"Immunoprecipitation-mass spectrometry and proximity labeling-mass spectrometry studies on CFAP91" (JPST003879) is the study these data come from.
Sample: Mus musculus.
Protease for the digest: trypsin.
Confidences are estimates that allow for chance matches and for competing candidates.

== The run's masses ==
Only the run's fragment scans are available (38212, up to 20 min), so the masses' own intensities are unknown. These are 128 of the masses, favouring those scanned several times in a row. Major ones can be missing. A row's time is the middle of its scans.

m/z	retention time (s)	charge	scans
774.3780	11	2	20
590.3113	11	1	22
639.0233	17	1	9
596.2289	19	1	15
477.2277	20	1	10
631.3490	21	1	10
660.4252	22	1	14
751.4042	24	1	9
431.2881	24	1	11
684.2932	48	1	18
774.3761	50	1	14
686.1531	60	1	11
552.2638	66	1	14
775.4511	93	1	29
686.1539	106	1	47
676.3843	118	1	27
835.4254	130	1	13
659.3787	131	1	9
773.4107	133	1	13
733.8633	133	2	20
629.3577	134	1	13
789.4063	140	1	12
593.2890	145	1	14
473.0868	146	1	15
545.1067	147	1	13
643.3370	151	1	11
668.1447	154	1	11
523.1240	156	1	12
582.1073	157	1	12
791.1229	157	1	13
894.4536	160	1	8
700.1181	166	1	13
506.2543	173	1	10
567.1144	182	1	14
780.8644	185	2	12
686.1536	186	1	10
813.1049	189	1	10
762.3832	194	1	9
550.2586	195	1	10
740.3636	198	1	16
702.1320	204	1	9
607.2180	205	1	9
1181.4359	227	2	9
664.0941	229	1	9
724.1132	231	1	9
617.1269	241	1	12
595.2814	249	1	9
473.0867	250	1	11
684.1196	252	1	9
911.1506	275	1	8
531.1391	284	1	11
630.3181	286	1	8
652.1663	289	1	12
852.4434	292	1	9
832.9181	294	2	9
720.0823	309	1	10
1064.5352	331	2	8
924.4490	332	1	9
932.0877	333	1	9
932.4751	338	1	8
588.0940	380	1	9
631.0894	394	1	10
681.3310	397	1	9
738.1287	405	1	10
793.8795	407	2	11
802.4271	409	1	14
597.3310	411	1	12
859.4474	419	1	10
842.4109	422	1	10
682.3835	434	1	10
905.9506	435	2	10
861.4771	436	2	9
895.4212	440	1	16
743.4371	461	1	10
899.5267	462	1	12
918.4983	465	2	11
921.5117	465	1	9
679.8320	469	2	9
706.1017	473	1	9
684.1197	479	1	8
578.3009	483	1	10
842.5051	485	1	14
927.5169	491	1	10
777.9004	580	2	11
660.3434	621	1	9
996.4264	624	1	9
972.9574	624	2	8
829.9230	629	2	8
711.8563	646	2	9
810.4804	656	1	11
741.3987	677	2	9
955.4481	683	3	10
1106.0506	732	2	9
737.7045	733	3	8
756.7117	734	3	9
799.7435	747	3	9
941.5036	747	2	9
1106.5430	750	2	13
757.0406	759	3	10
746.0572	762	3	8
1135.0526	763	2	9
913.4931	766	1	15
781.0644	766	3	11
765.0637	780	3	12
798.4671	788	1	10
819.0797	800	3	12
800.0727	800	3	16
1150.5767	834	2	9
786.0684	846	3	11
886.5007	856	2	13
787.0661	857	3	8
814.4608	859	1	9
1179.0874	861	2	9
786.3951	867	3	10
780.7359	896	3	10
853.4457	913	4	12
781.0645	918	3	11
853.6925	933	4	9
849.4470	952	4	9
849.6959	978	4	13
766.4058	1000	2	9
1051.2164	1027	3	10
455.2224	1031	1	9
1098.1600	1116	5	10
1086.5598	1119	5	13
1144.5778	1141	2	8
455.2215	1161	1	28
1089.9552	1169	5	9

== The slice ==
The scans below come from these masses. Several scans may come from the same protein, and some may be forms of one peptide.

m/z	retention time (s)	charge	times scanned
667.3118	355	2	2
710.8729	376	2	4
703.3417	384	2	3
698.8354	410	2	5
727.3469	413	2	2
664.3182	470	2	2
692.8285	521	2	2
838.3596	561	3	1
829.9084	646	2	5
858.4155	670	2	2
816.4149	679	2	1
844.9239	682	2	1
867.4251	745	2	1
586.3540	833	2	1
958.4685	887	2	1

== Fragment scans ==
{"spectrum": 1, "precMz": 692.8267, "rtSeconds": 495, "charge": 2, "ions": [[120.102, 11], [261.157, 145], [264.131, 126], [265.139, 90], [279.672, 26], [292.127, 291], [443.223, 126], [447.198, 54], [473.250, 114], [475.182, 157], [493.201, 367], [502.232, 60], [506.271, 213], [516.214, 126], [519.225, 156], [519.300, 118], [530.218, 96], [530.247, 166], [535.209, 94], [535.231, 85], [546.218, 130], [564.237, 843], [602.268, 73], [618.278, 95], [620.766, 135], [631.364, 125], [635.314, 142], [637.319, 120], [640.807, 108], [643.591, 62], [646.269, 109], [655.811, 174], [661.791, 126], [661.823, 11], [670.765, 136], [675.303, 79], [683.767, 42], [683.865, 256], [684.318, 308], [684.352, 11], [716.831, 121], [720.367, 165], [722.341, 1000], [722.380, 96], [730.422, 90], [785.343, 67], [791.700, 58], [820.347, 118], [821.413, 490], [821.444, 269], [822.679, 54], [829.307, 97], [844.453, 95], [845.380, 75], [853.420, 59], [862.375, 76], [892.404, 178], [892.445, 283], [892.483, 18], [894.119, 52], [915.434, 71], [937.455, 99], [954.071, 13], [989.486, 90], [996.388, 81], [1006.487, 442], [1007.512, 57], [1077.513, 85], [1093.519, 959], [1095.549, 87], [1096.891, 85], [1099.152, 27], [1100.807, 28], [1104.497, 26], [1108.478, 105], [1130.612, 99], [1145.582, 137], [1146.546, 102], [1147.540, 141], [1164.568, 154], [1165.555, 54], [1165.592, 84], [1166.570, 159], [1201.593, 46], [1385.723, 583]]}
Peaks accounted for: 264.131 -> a2, 292.127 -> b2, 493.201 -> b4, 506.271 -> y4, 564.237 -> b5, 635.314 -> y5, 684.318 -> precursor-NH3++, 722.341 -> y6, 821.413 -> y7, 892.445 -> y8, 1006.487 -> y9, 1093.519 -> y10, 1146.546 -> y11-H2O, 1147.540 -> y11-NH3, 1164.568 -> y11
Candidate: [+57.0215]-YASNAVSESMIR (0.90)

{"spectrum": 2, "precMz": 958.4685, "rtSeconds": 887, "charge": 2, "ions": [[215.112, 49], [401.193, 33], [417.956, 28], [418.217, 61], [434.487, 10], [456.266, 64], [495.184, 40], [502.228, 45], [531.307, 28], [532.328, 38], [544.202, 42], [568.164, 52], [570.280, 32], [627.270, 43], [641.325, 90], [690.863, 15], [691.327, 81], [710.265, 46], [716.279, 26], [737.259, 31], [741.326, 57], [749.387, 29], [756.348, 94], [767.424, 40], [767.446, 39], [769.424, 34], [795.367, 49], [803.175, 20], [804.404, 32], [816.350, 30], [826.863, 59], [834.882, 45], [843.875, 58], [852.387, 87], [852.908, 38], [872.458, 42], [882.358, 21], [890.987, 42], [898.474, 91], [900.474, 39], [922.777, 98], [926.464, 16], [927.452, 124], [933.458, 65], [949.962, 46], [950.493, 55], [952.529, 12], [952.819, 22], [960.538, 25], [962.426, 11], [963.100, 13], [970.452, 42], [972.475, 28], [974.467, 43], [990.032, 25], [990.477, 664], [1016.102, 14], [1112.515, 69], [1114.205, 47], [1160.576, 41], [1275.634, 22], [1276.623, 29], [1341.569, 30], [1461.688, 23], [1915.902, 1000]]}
Peaks accounted for: 215.112 -> y2-NH3, 401.193 -> y3-NH3, 418.217 -> y3, 531.307 -> y4, 570.280 -> b5, 641.325 -> b6, 691.327 -> y5, 756.348 -> b7, 795.367 -> y14++, 804.404 -> y6, 843.875 -> y15-NH3++, 852.387 -> y15++, 926.464 -> b9, 933.458 -> y7, 949.962 -> precursor-NH3++, 972.475 -> y8-H2O, 990.477 -> y8, 1112.515 -> b11, 1160.576 -> y10, 1275.634 -> y11, 1461.688 -> y13
Candidate: LVNQDADGIGEIC[+57.0215]LWGR (0.99)

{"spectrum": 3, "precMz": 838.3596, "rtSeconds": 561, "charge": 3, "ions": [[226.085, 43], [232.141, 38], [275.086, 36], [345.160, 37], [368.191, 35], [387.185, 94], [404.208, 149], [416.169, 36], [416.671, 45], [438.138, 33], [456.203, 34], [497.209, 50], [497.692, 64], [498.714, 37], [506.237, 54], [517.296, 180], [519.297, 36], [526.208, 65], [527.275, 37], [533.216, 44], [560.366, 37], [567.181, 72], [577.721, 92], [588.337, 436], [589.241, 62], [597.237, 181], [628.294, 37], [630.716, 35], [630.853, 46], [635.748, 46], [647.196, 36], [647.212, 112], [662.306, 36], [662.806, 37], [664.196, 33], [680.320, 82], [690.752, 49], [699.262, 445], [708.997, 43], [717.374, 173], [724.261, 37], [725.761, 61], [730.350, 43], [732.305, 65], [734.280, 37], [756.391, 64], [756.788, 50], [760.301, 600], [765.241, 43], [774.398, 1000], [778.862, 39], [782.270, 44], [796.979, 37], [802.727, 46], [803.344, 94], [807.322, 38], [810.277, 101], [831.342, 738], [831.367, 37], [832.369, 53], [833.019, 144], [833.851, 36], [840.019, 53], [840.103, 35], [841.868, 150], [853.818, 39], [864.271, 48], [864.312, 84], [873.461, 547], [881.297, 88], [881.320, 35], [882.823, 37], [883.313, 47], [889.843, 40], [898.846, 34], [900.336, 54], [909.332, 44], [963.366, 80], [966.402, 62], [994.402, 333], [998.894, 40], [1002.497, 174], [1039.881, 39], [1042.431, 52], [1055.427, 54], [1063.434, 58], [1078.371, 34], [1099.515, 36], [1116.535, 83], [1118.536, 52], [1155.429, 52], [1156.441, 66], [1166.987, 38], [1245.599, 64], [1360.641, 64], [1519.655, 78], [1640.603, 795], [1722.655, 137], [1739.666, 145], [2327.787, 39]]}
Peaks accounted for: 387.185 -> y3-NH3, 404.208 -> y3, 416.169 -> b7++, 438.138 -> internal YC[+57.0215]N, 517.296 -> y4, 526.208 -> b4, 567.181 -> internal YC[+57.0215]NE, 577.721 -> b9++, 588.337 -> y5, 597.237 -> b5, 680.320 -> y12++, 690.752 -> b11-NH3++, 699.262 -> b11++, 717.374 -> y6, 732.305 -> a6, 756.391 -> y7-H2O, 760.301 -> b6, 774.398 -> y7, 803.344 -> a7, 831.342 -> b7, 832.369 -> precursor-H2O+++, 841.868 -> y14++, 873.461 -> y8, 889.843 -> b15-H2O++, 898.846 -> b15++, 963.366 -> b16++, 966.402 -> a8, 994.402 -> b8, 998.894 -> b17++, 1002.497 -> y9, 1055.427 -> b18++, 1099.515 -> y10-NH3, 1116.535 -> y10, 1245.599 -> y11, 1519.655 -> y13, 1640.603 -> b13, 1722.655 -> b14-NH3, 1739.666 -> b14
Candidate: HIDC[+57.0215]AYAYC[+57.0215]NENEVGEAIQEK (0.99)

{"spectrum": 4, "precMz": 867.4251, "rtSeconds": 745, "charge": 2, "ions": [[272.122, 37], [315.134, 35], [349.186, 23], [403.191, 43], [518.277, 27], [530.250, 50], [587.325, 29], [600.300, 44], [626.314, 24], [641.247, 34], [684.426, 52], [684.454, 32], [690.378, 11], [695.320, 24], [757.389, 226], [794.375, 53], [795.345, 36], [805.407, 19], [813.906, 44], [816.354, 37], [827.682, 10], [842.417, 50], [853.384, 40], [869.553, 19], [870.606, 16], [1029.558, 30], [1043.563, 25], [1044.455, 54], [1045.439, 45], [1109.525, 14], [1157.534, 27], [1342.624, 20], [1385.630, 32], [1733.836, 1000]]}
Peaks accounted for: 349.186 -> b2, 690.378 -> b5, 757.389 -> y12++, 794.375 -> b12++, 805.407 -> b6, 842.417 -> y6, 1044.455 -> y8, 1157.534 -> y9, 1733.836 -> precursor
Candidate: [+57.0215]-YKDIIDSFYQEQK (0.85)

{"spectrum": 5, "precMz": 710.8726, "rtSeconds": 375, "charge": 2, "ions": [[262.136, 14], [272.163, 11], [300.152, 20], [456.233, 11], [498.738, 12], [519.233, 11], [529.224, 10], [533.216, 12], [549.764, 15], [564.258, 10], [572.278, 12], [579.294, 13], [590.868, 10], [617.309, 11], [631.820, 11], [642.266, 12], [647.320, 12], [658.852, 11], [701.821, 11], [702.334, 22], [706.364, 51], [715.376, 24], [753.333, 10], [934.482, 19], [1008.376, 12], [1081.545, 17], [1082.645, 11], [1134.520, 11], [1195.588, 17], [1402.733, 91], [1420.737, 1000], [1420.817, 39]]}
Peaks accounted for: 572.278 -> b11-H2O++, 706.364 -> y7, 715.376 -> b6, 934.482 -> y9, 1081.545 -> y10, 1195.588 -> y11, 1420.737 -> precursor
Candidate: KPNFEVGSSSQLK (0.90)

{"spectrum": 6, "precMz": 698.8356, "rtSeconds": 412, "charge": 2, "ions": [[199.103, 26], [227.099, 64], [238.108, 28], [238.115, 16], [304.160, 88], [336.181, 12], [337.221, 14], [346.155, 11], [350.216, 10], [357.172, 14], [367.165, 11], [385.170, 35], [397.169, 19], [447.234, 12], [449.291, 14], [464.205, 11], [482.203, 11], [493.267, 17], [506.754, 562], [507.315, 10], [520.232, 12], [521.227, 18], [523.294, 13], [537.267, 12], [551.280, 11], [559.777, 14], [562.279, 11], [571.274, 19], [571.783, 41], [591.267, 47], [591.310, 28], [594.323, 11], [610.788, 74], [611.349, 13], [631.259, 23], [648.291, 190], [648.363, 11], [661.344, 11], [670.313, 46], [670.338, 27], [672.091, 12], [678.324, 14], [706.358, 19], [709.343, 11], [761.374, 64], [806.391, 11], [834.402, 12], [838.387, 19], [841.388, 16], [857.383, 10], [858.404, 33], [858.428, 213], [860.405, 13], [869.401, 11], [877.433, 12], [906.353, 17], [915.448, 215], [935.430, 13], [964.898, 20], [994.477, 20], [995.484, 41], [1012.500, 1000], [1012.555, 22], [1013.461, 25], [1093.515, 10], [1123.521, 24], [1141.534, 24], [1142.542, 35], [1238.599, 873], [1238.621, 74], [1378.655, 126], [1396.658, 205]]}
Peaks accounted for: 227.099 -> internal PE, 238.115 -> b3-H2O, 304.160 -> y2, 357.172 -> a4, 385.170 -> b4, 464.205 -> b5-H2O, 506.754 -> y10++, 520.232 -> y4, 521.227 -> b6-H2O, 571.274 -> y11++, 591.267 -> y5, 591.310 -> internal PEPGPL, 610.788 -> y12-H2O++, 631.259 -> y6-NH3, 648.291 -> y6, 761.374 -> y7, 806.391 -> b9, 858.428 -> y8, 877.433 -> b10, 915.448 -> y9, 995.484 -> y10-NH3, 1012.500 -> y10, 1093.515 -> b12, 1123.521 -> y11-H2O, 1141.534 -> y11, 1238.599 -> y12, 1396.658 -> precursor
Candidate: GTPEPGPLGATDER (0.99)

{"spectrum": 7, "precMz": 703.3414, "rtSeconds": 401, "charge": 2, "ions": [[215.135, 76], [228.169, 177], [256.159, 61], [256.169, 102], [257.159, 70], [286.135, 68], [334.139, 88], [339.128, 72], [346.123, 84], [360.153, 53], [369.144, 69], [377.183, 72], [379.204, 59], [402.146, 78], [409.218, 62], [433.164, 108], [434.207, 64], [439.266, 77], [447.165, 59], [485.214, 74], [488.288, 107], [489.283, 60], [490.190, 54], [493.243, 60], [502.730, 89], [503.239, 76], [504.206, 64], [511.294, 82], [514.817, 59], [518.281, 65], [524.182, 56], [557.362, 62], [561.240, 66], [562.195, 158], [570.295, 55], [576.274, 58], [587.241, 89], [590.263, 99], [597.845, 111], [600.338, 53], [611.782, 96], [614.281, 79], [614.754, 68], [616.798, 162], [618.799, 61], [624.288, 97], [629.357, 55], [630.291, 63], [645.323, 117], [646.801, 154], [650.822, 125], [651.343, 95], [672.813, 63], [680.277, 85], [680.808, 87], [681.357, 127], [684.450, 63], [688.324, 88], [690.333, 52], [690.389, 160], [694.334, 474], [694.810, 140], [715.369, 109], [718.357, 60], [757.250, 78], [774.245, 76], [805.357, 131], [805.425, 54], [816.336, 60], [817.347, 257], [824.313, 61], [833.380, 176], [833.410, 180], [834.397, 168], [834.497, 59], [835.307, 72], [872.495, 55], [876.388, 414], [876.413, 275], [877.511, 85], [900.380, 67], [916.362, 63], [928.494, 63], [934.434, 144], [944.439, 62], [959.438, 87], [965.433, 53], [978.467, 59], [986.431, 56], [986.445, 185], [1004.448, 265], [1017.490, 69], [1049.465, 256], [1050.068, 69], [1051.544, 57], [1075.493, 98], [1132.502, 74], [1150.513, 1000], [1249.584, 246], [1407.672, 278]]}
Peaks accounted for: 228.169 -> a2, 256.169 -> b2, 346.123 -> internal TDE, 488.288 -> y4, 616.798 -> y11-NH3++, 688.324 -> b6, 694.334 -> precursor-H2O++, 718.357 -> y6, 817.347 -> b7, 833.410 -> y7, 900.380 -> b8-H2O, 934.434 -> y8, 1049.465 -> y9, 1132.502 -> y10-H2O, 1150.513 -> y10, 1249.584 -> y11
Candidate: [+57.0215]-VVTDTDETELAR (0.80)

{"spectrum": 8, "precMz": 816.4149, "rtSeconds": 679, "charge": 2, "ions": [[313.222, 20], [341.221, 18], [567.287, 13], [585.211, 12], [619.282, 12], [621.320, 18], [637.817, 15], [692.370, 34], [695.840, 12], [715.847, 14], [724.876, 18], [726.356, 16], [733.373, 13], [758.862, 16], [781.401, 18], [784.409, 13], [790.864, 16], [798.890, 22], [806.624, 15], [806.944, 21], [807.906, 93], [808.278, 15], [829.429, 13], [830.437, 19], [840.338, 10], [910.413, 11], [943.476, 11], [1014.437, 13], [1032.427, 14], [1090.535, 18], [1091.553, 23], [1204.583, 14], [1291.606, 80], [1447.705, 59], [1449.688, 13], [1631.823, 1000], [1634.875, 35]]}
Peaks accounted for: 313.222 -> a4, 341.221 -> b4, 692.370 -> y5, 695.840 -> y11++, 715.847 -> y12-NH3++, 807.906 -> precursor-NH3++, 829.429 -> y6, 943.476 -> y7, 1090.535 -> y8, 1204.583 -> y9, 1291.606 -> y10, 1447.705 -> y12, 1631.823 -> precursor
Candidate: ALGVSNFNHFQIER (0.99)

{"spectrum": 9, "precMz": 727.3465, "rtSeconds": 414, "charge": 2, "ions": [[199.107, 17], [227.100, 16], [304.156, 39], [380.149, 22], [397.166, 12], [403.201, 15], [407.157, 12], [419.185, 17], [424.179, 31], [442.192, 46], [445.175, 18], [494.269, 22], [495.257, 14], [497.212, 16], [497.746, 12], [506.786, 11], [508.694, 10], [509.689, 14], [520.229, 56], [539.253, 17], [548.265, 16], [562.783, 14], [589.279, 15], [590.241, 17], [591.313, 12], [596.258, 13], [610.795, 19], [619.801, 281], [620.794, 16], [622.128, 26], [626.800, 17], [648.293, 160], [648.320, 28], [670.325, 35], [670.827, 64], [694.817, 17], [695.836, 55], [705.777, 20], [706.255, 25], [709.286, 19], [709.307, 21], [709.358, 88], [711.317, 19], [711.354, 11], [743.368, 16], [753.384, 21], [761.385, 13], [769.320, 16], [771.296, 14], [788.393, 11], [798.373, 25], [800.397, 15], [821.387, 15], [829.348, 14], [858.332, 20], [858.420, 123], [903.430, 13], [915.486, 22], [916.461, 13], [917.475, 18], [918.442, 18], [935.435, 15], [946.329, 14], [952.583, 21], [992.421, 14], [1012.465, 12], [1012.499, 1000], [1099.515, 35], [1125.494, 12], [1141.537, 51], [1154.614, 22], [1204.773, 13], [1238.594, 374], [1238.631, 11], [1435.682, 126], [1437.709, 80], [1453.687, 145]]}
Compared with scan 6, the neutral mass is about 57.02 Da heavier. The peaks in common include that scan's y2, y4, y6, y7, y8, y10, y11 and y12. Shifted by that mass: that scan's b4 to 442.192.
Peaks accounted for: 199.107 -> internal TP, 227.100 -> internal PE, 304.156 -> y2, 419.185 -> y3, 424.179 -> b4-H2O, 442.192 -> b4, 497.746 -> y10-H2O++, 520.229 -> y4, 539.253 -> b5, 591.313 -> internal PEPGPL, 596.258 -> b6, 610.795 -> y12-H2O++, 619.801 -> y12++, 648.293 -> y6, 670.325 -> y13++, 743.368 -> y7-H2O, 761.385 -> y7, 788.393 -> b8-H2O, 858.420 -> y8, 916.461 -> b10-H2O, 1012.499 -> y10, 1141.537 -> y11, 1238.594 -> y12, 1453.687 -> precursor
Candidate: [+57.0215]-GTPEPGPLGATDER (0.85)

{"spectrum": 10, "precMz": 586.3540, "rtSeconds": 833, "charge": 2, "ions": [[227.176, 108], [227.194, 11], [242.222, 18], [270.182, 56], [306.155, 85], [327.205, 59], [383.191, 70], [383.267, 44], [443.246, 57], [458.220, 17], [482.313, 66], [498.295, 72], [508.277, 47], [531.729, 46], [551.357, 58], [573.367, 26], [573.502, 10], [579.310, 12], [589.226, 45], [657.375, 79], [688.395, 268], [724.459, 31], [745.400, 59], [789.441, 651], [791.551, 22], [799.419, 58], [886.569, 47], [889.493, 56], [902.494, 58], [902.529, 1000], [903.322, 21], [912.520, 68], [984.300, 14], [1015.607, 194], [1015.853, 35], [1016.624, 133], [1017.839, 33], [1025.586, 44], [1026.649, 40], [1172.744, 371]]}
Peaks accounted for: 270.182 -> b3, 383.267 -> b4, 443.246 -> y7-NH3++, 458.220 -> internal TDIQ, 573.367 -> y4, 688.395 -> y5, 789.441 -> y6, 902.529 -> y7, 1025.586 -> b9
Candidate: IGVLTDIQK[+57.0215]K (0.60); alternatively IGVLTD[+57.0215]IQKK (0.05)

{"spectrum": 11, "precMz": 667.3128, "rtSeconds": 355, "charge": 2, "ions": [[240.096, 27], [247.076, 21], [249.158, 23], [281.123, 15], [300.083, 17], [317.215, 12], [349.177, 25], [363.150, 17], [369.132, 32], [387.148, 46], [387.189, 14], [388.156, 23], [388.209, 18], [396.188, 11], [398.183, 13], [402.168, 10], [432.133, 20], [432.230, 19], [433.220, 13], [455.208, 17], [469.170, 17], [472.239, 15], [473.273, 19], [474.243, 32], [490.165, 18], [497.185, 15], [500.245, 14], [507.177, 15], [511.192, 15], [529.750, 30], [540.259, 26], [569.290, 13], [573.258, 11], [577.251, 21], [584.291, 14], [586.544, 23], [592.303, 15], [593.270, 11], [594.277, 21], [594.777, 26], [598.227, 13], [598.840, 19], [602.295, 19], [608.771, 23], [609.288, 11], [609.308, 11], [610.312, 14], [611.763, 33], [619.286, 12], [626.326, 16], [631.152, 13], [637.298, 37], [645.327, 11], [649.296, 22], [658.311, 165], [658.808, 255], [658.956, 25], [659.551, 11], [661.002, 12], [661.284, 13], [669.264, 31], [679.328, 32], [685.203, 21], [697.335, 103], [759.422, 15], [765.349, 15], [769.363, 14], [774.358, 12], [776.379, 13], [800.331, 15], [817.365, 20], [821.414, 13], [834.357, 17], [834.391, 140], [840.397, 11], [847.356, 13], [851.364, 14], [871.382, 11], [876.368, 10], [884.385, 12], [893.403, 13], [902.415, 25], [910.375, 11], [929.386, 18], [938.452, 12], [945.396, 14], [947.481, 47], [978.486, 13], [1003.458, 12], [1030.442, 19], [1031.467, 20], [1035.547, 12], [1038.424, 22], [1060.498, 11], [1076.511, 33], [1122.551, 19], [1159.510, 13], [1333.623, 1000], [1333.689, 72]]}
Peaks accounted for: 240.096 -> b2-H2O, 349.177 -> y5++, 387.148 -> b3, 474.243 -> y7++, 529.750 -> y8-H2O++, 594.277 -> y9-NH3++, 594.777 -> y9-NH3++ isotope, 619.286 -> b5-H2O, 637.298 -> b5, 658.311 -> precursor-H2O++, 658.808 -> precursor-NH3++, 679.328 -> y5-H2O, 697.335 -> y5, 765.349 -> b6, 817.365 -> y6-NH3, 834.391 -> y6, 884.385 -> b7-H2O, 902.415 -> b7, 947.481 -> y7, 1076.511 -> y8, 1159.510 -> b9, 1333.623 -> precursor
Candidate: EQELHQHQER (0.99)

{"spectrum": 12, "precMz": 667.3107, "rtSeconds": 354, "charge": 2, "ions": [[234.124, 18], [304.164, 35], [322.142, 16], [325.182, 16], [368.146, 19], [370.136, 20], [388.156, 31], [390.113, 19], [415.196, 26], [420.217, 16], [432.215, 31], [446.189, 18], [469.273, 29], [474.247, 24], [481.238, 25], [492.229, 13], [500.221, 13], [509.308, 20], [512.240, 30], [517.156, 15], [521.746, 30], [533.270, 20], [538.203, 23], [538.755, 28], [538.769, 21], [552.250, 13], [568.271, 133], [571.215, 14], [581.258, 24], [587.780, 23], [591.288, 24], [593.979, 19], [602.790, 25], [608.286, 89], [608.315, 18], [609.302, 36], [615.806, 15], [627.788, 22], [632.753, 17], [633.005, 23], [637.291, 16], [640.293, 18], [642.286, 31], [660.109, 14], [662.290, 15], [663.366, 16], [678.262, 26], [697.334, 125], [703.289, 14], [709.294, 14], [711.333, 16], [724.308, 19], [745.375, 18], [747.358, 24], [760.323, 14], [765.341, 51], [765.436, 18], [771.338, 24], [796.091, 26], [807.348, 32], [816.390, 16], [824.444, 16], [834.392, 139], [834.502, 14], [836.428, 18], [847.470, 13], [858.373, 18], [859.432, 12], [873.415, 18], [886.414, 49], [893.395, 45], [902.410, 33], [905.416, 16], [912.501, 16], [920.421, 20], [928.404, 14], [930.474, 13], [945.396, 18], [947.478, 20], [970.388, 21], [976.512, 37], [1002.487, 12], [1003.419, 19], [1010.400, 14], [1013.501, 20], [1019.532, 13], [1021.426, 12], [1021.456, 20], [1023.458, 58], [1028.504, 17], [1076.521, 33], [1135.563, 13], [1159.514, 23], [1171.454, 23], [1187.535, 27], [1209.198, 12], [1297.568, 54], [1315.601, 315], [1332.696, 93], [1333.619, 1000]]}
Same precursor as scan 11 and at about the same time. Recurring here: scan 11's b6, b7, b9, y5, y6, y7, y7++ and y8.
Peaks accounted for: 304.164 -> y2, 415.196 -> y3-NH3, 432.215 -> y3, 474.247 -> y7++, 538.769 -> y8++, 552.250 -> y4-NH3, 602.790 -> y9++, 637.291 -> b5, 697.334 -> y5, 765.341 -> b6, 816.390 -> y6-H2O, 834.392 -> y6, 902.410 -> b7, 947.478 -> y7, 1076.521 -> y8, 1159.514 -> b9, 1187.535 -> y9-NH3, 1333.619 -> precursor
Candidate: EQELHQHQER (0.99)

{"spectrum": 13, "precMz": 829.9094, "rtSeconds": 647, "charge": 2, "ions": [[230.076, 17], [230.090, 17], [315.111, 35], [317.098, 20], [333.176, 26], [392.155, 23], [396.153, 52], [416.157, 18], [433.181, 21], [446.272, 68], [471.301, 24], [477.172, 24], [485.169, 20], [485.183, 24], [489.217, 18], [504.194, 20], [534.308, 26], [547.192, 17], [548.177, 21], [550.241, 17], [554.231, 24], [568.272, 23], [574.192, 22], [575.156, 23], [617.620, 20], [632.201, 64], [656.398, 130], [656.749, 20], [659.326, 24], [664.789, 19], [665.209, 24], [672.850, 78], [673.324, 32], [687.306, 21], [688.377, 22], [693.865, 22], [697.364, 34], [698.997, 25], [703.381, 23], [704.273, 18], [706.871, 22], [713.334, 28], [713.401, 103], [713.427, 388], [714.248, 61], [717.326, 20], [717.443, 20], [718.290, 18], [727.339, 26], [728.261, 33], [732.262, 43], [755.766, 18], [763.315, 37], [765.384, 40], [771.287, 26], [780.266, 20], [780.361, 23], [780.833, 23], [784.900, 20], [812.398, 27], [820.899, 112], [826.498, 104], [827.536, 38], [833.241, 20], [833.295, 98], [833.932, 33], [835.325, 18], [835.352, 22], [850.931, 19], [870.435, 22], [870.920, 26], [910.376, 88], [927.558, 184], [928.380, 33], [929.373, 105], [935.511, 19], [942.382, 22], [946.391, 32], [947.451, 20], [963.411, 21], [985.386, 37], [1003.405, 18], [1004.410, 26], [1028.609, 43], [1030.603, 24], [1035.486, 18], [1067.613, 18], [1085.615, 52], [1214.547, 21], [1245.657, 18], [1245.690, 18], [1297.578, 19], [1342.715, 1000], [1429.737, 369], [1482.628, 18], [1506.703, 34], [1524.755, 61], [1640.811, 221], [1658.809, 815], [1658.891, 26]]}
Peaks accounted for: 230.076 -> b2, 315.111 -> internal PC[+57.0215]G, 396.153 -> b4-H2O, 416.157 -> internal PC[+57.0215]GT, 446.272 -> y4, 534.308 -> y11-H2O++, 574.192 -> b5, 656.398 -> y6, 706.871 -> y14-NH3++, 713.427 -> y7, 714.248 -> b7-H2O, 732.262 -> b7, 820.899 -> precursor-H2O++, 826.498 -> y8, 833.295 -> b8, 927.558 -> y9, 928.380 -> b9-H2O, 929.373 -> b9-NH3, 946.391 -> b9, 985.386 -> b10-H2O, 1003.405 -> b10, 1028.609 -> y10, 1067.613 -> y11-H2O, 1085.615 -> y11, 1245.657 -> y12, 1342.715 -> y13, 1429.737 -> y14, 1658.809 -> precursor
Candidate: NDSPC[+57.0215]GTTIGPILASR (0.99)

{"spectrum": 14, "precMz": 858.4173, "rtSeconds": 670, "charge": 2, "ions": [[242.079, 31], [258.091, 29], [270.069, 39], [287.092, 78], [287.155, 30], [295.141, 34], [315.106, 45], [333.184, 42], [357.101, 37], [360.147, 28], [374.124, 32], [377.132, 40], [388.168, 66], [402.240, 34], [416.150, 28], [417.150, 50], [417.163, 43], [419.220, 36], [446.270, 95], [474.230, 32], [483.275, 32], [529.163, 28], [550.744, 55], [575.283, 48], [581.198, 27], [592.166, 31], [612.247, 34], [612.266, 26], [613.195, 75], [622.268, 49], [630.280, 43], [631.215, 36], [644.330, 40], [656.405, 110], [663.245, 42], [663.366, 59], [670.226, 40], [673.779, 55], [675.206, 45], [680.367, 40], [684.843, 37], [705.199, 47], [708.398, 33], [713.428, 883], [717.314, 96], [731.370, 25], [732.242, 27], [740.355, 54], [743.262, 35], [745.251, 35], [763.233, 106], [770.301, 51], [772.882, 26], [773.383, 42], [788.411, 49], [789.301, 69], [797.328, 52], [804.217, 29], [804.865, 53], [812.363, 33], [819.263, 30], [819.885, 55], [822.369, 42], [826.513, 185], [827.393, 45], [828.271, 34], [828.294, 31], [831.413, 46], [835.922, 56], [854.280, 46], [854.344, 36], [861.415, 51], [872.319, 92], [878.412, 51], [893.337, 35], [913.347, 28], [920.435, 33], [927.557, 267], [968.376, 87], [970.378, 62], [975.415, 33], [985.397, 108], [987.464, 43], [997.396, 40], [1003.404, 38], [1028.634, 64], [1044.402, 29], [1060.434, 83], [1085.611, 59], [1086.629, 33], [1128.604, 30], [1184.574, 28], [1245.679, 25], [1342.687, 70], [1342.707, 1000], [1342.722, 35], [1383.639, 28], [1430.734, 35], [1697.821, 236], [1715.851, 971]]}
Against scan 13, the neutral mass is about 57.02 Da heavier. Shared peaks include scan 13's y4, y6, y7, y8, y9, y11, y12 and y13. Moved by the same mass: that scan's b2 to 287.092, b5 to 631.215, b9 to 1003.404, b10 to 1060.434.
Peaks accounted for: 270.069 -> b2-NH3, 287.092 -> b2, 333.184 -> y3, 357.101 -> b3-NH3, 374.124 -> b3, 446.270 -> y4, 613.195 -> b5-H2O, 631.215 -> b5, 656.405 -> y6, 670.226 -> b6-H2O, 713.428 -> y7, 772.882 -> y15++, 773.383 -> y15++ isotope, 826.513 -> y8, 872.319 -> b8-H2O, 927.557 -> y9, 975.415 -> a9, 985.397 -> b9-H2O, 1003.404 -> b9, 1060.434 -> b10, 1085.611 -> y11, 1245.679 -> y12, 1342.722 -> y13, 1383.639 -> b13
Candidate: [+57.0215]-NDSPC[+57.0215]GTTIGPILASR (0.80); alternatively ND[+57.0215]SPC[+57.0215]GTTIGPILASR (0.05)

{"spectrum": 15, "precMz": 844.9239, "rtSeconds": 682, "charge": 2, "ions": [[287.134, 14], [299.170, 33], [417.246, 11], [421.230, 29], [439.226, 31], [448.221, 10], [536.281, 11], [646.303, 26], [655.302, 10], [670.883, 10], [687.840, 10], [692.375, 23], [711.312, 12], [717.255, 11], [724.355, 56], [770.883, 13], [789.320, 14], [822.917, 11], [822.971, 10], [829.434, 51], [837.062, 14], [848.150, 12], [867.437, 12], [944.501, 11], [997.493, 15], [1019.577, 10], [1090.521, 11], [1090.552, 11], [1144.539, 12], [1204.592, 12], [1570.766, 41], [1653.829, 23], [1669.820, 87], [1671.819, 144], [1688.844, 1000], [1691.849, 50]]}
Peaks accounted for: 287.134 -> y2-NH3, 299.170 -> b3, 417.246 -> y3, 646.303 -> y10++, 692.375 -> y5, 724.355 -> y12++, 829.434 -> y6, 997.493 -> b9, 1090.552 -> y8, 1144.539 -> b10, 1204.592 -> y9, 1688.844 -> precursor
Candidate: [+57.0215]-ALGVSNFNHFQIER (0.35)

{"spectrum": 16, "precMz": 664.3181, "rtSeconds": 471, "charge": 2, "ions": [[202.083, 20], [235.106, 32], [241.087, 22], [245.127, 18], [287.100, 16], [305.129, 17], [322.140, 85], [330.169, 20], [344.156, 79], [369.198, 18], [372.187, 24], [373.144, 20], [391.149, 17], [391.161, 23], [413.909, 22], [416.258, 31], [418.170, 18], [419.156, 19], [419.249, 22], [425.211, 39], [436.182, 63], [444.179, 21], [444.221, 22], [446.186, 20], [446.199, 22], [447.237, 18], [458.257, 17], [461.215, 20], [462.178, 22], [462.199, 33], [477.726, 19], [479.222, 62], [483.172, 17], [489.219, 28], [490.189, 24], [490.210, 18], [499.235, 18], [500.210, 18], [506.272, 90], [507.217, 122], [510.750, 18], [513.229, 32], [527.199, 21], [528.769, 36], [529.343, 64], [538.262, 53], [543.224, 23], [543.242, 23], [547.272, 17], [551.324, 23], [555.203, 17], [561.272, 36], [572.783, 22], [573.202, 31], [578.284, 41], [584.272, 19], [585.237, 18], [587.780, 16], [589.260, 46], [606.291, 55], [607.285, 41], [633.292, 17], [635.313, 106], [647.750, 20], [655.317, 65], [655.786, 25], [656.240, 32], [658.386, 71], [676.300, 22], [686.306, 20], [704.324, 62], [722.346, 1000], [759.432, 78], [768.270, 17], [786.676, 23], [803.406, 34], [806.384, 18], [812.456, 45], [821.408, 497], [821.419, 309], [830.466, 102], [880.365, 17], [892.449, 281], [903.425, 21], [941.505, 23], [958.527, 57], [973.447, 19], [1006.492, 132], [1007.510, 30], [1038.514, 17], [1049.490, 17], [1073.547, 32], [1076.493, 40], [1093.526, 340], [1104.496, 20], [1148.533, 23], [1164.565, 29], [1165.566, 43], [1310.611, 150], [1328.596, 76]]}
Compared with scan 1, the neutral mass is about 57.02 Da lighter. Recurring here: that scan's y4, y5, y6, y7, y8, y9, y10 and y11. Moved by the same mass: scan 1's b2 to 235.106, b4 to 436.182, b5 to 507.217.
Peaks accounted for: 202.083 -> internal SN, 235.106 -> b2, 322.140 -> b3, 344.156 -> internal ASNA, 372.187 -> internal SNAV, 418.170 -> b4-H2O, 419.156 -> b4-NH3, 419.249 -> y3, 436.182 -> b4, 479.222 -> a5, 489.219 -> b5-H2O, 490.189 -> b5-NH3, 506.272 -> y4, 507.217 -> b5, 538.262 -> y10-H2O++, 547.272 -> y10++, 589.260 -> b6-NH3, 606.291 -> b6, 635.313 -> y5, 655.317 -> precursor-H2O++, 676.300 -> b7-NH3, 722.346 -> y6, 803.406 -> y7-H2O, 821.419 -> y7, 892.449 -> y8, 1006.492 -> y9, 1076.493 -> y10-NH3, 1093.526 -> y10, 1164.565 -> y11
Candidate: YASNAVSESMIR (0.99)

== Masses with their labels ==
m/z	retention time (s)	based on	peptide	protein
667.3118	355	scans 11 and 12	EQELHQHQER	Lrrc46
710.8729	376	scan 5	KPNFEVGSSSQLK	Ciapin1
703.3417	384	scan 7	[+57.0215]-VVTDTDETELAR (uncertain)	Eif2s1, if the peptide is right
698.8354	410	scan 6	GTPEPGPLGATDER	Dnpep
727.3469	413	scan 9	[+57.0215]-GTPEPGPLGATDER	Dnpep
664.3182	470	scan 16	YASNAVSESMIR	Dnpep
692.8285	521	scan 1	[+57.0215]-YASNAVSESMIR	Dnpep
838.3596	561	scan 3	HIDC[+57.0215]AYAYC[+57.0215]NENEVGEAIQEK	Akr1b8
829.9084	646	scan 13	NDSPC[+57.0215]GTTIGPILASR	Dnpep
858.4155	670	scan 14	[+57.0215]-NDSPC[+57.0215]GTTIGPILASR (site uncertain)	Dnpep
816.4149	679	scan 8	ALGVSNFNHFQIER	Akr1b8
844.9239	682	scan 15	[+57.0215]-ALGVSNFNHFQIER (only a guess)	Akr1b8, if the peptide is right
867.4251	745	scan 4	[+57.0215]-YKDIIDSFYQEQK	Acsbg1
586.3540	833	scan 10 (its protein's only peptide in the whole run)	IGVLTDIQK[+57.0215]K (uncertain)	Kif2b, if the peptide is right (rests on one peptide)
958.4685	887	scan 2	LVNQDADGIGEIC[+57.0215]LWGR	Acsbg1

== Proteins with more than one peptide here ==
- Scans 1, 6, 9, 13, 14 and 16: 3 peptides of Aspartyl aminopeptidase (Dnpep, Q9Z2W0). These scans cover residues 200-213, 379-390 and 407-422 of its 473 residues.
- Scans 2 and 4: 2 peptides of Long-chain-fatty-acid--CoA ligase ACSBG1 (Acsbg1, Q99PU5). These scans cover residues 504-520 and 708-720 of its 721 residues.
- Scans 3 and 8: 2 peptides of Aldose reductase-related protein 2 (Akr1b8, P45377). These scans cover residues 42-62 and 156-169 of its 316 residues. Scan 15 may belong here too.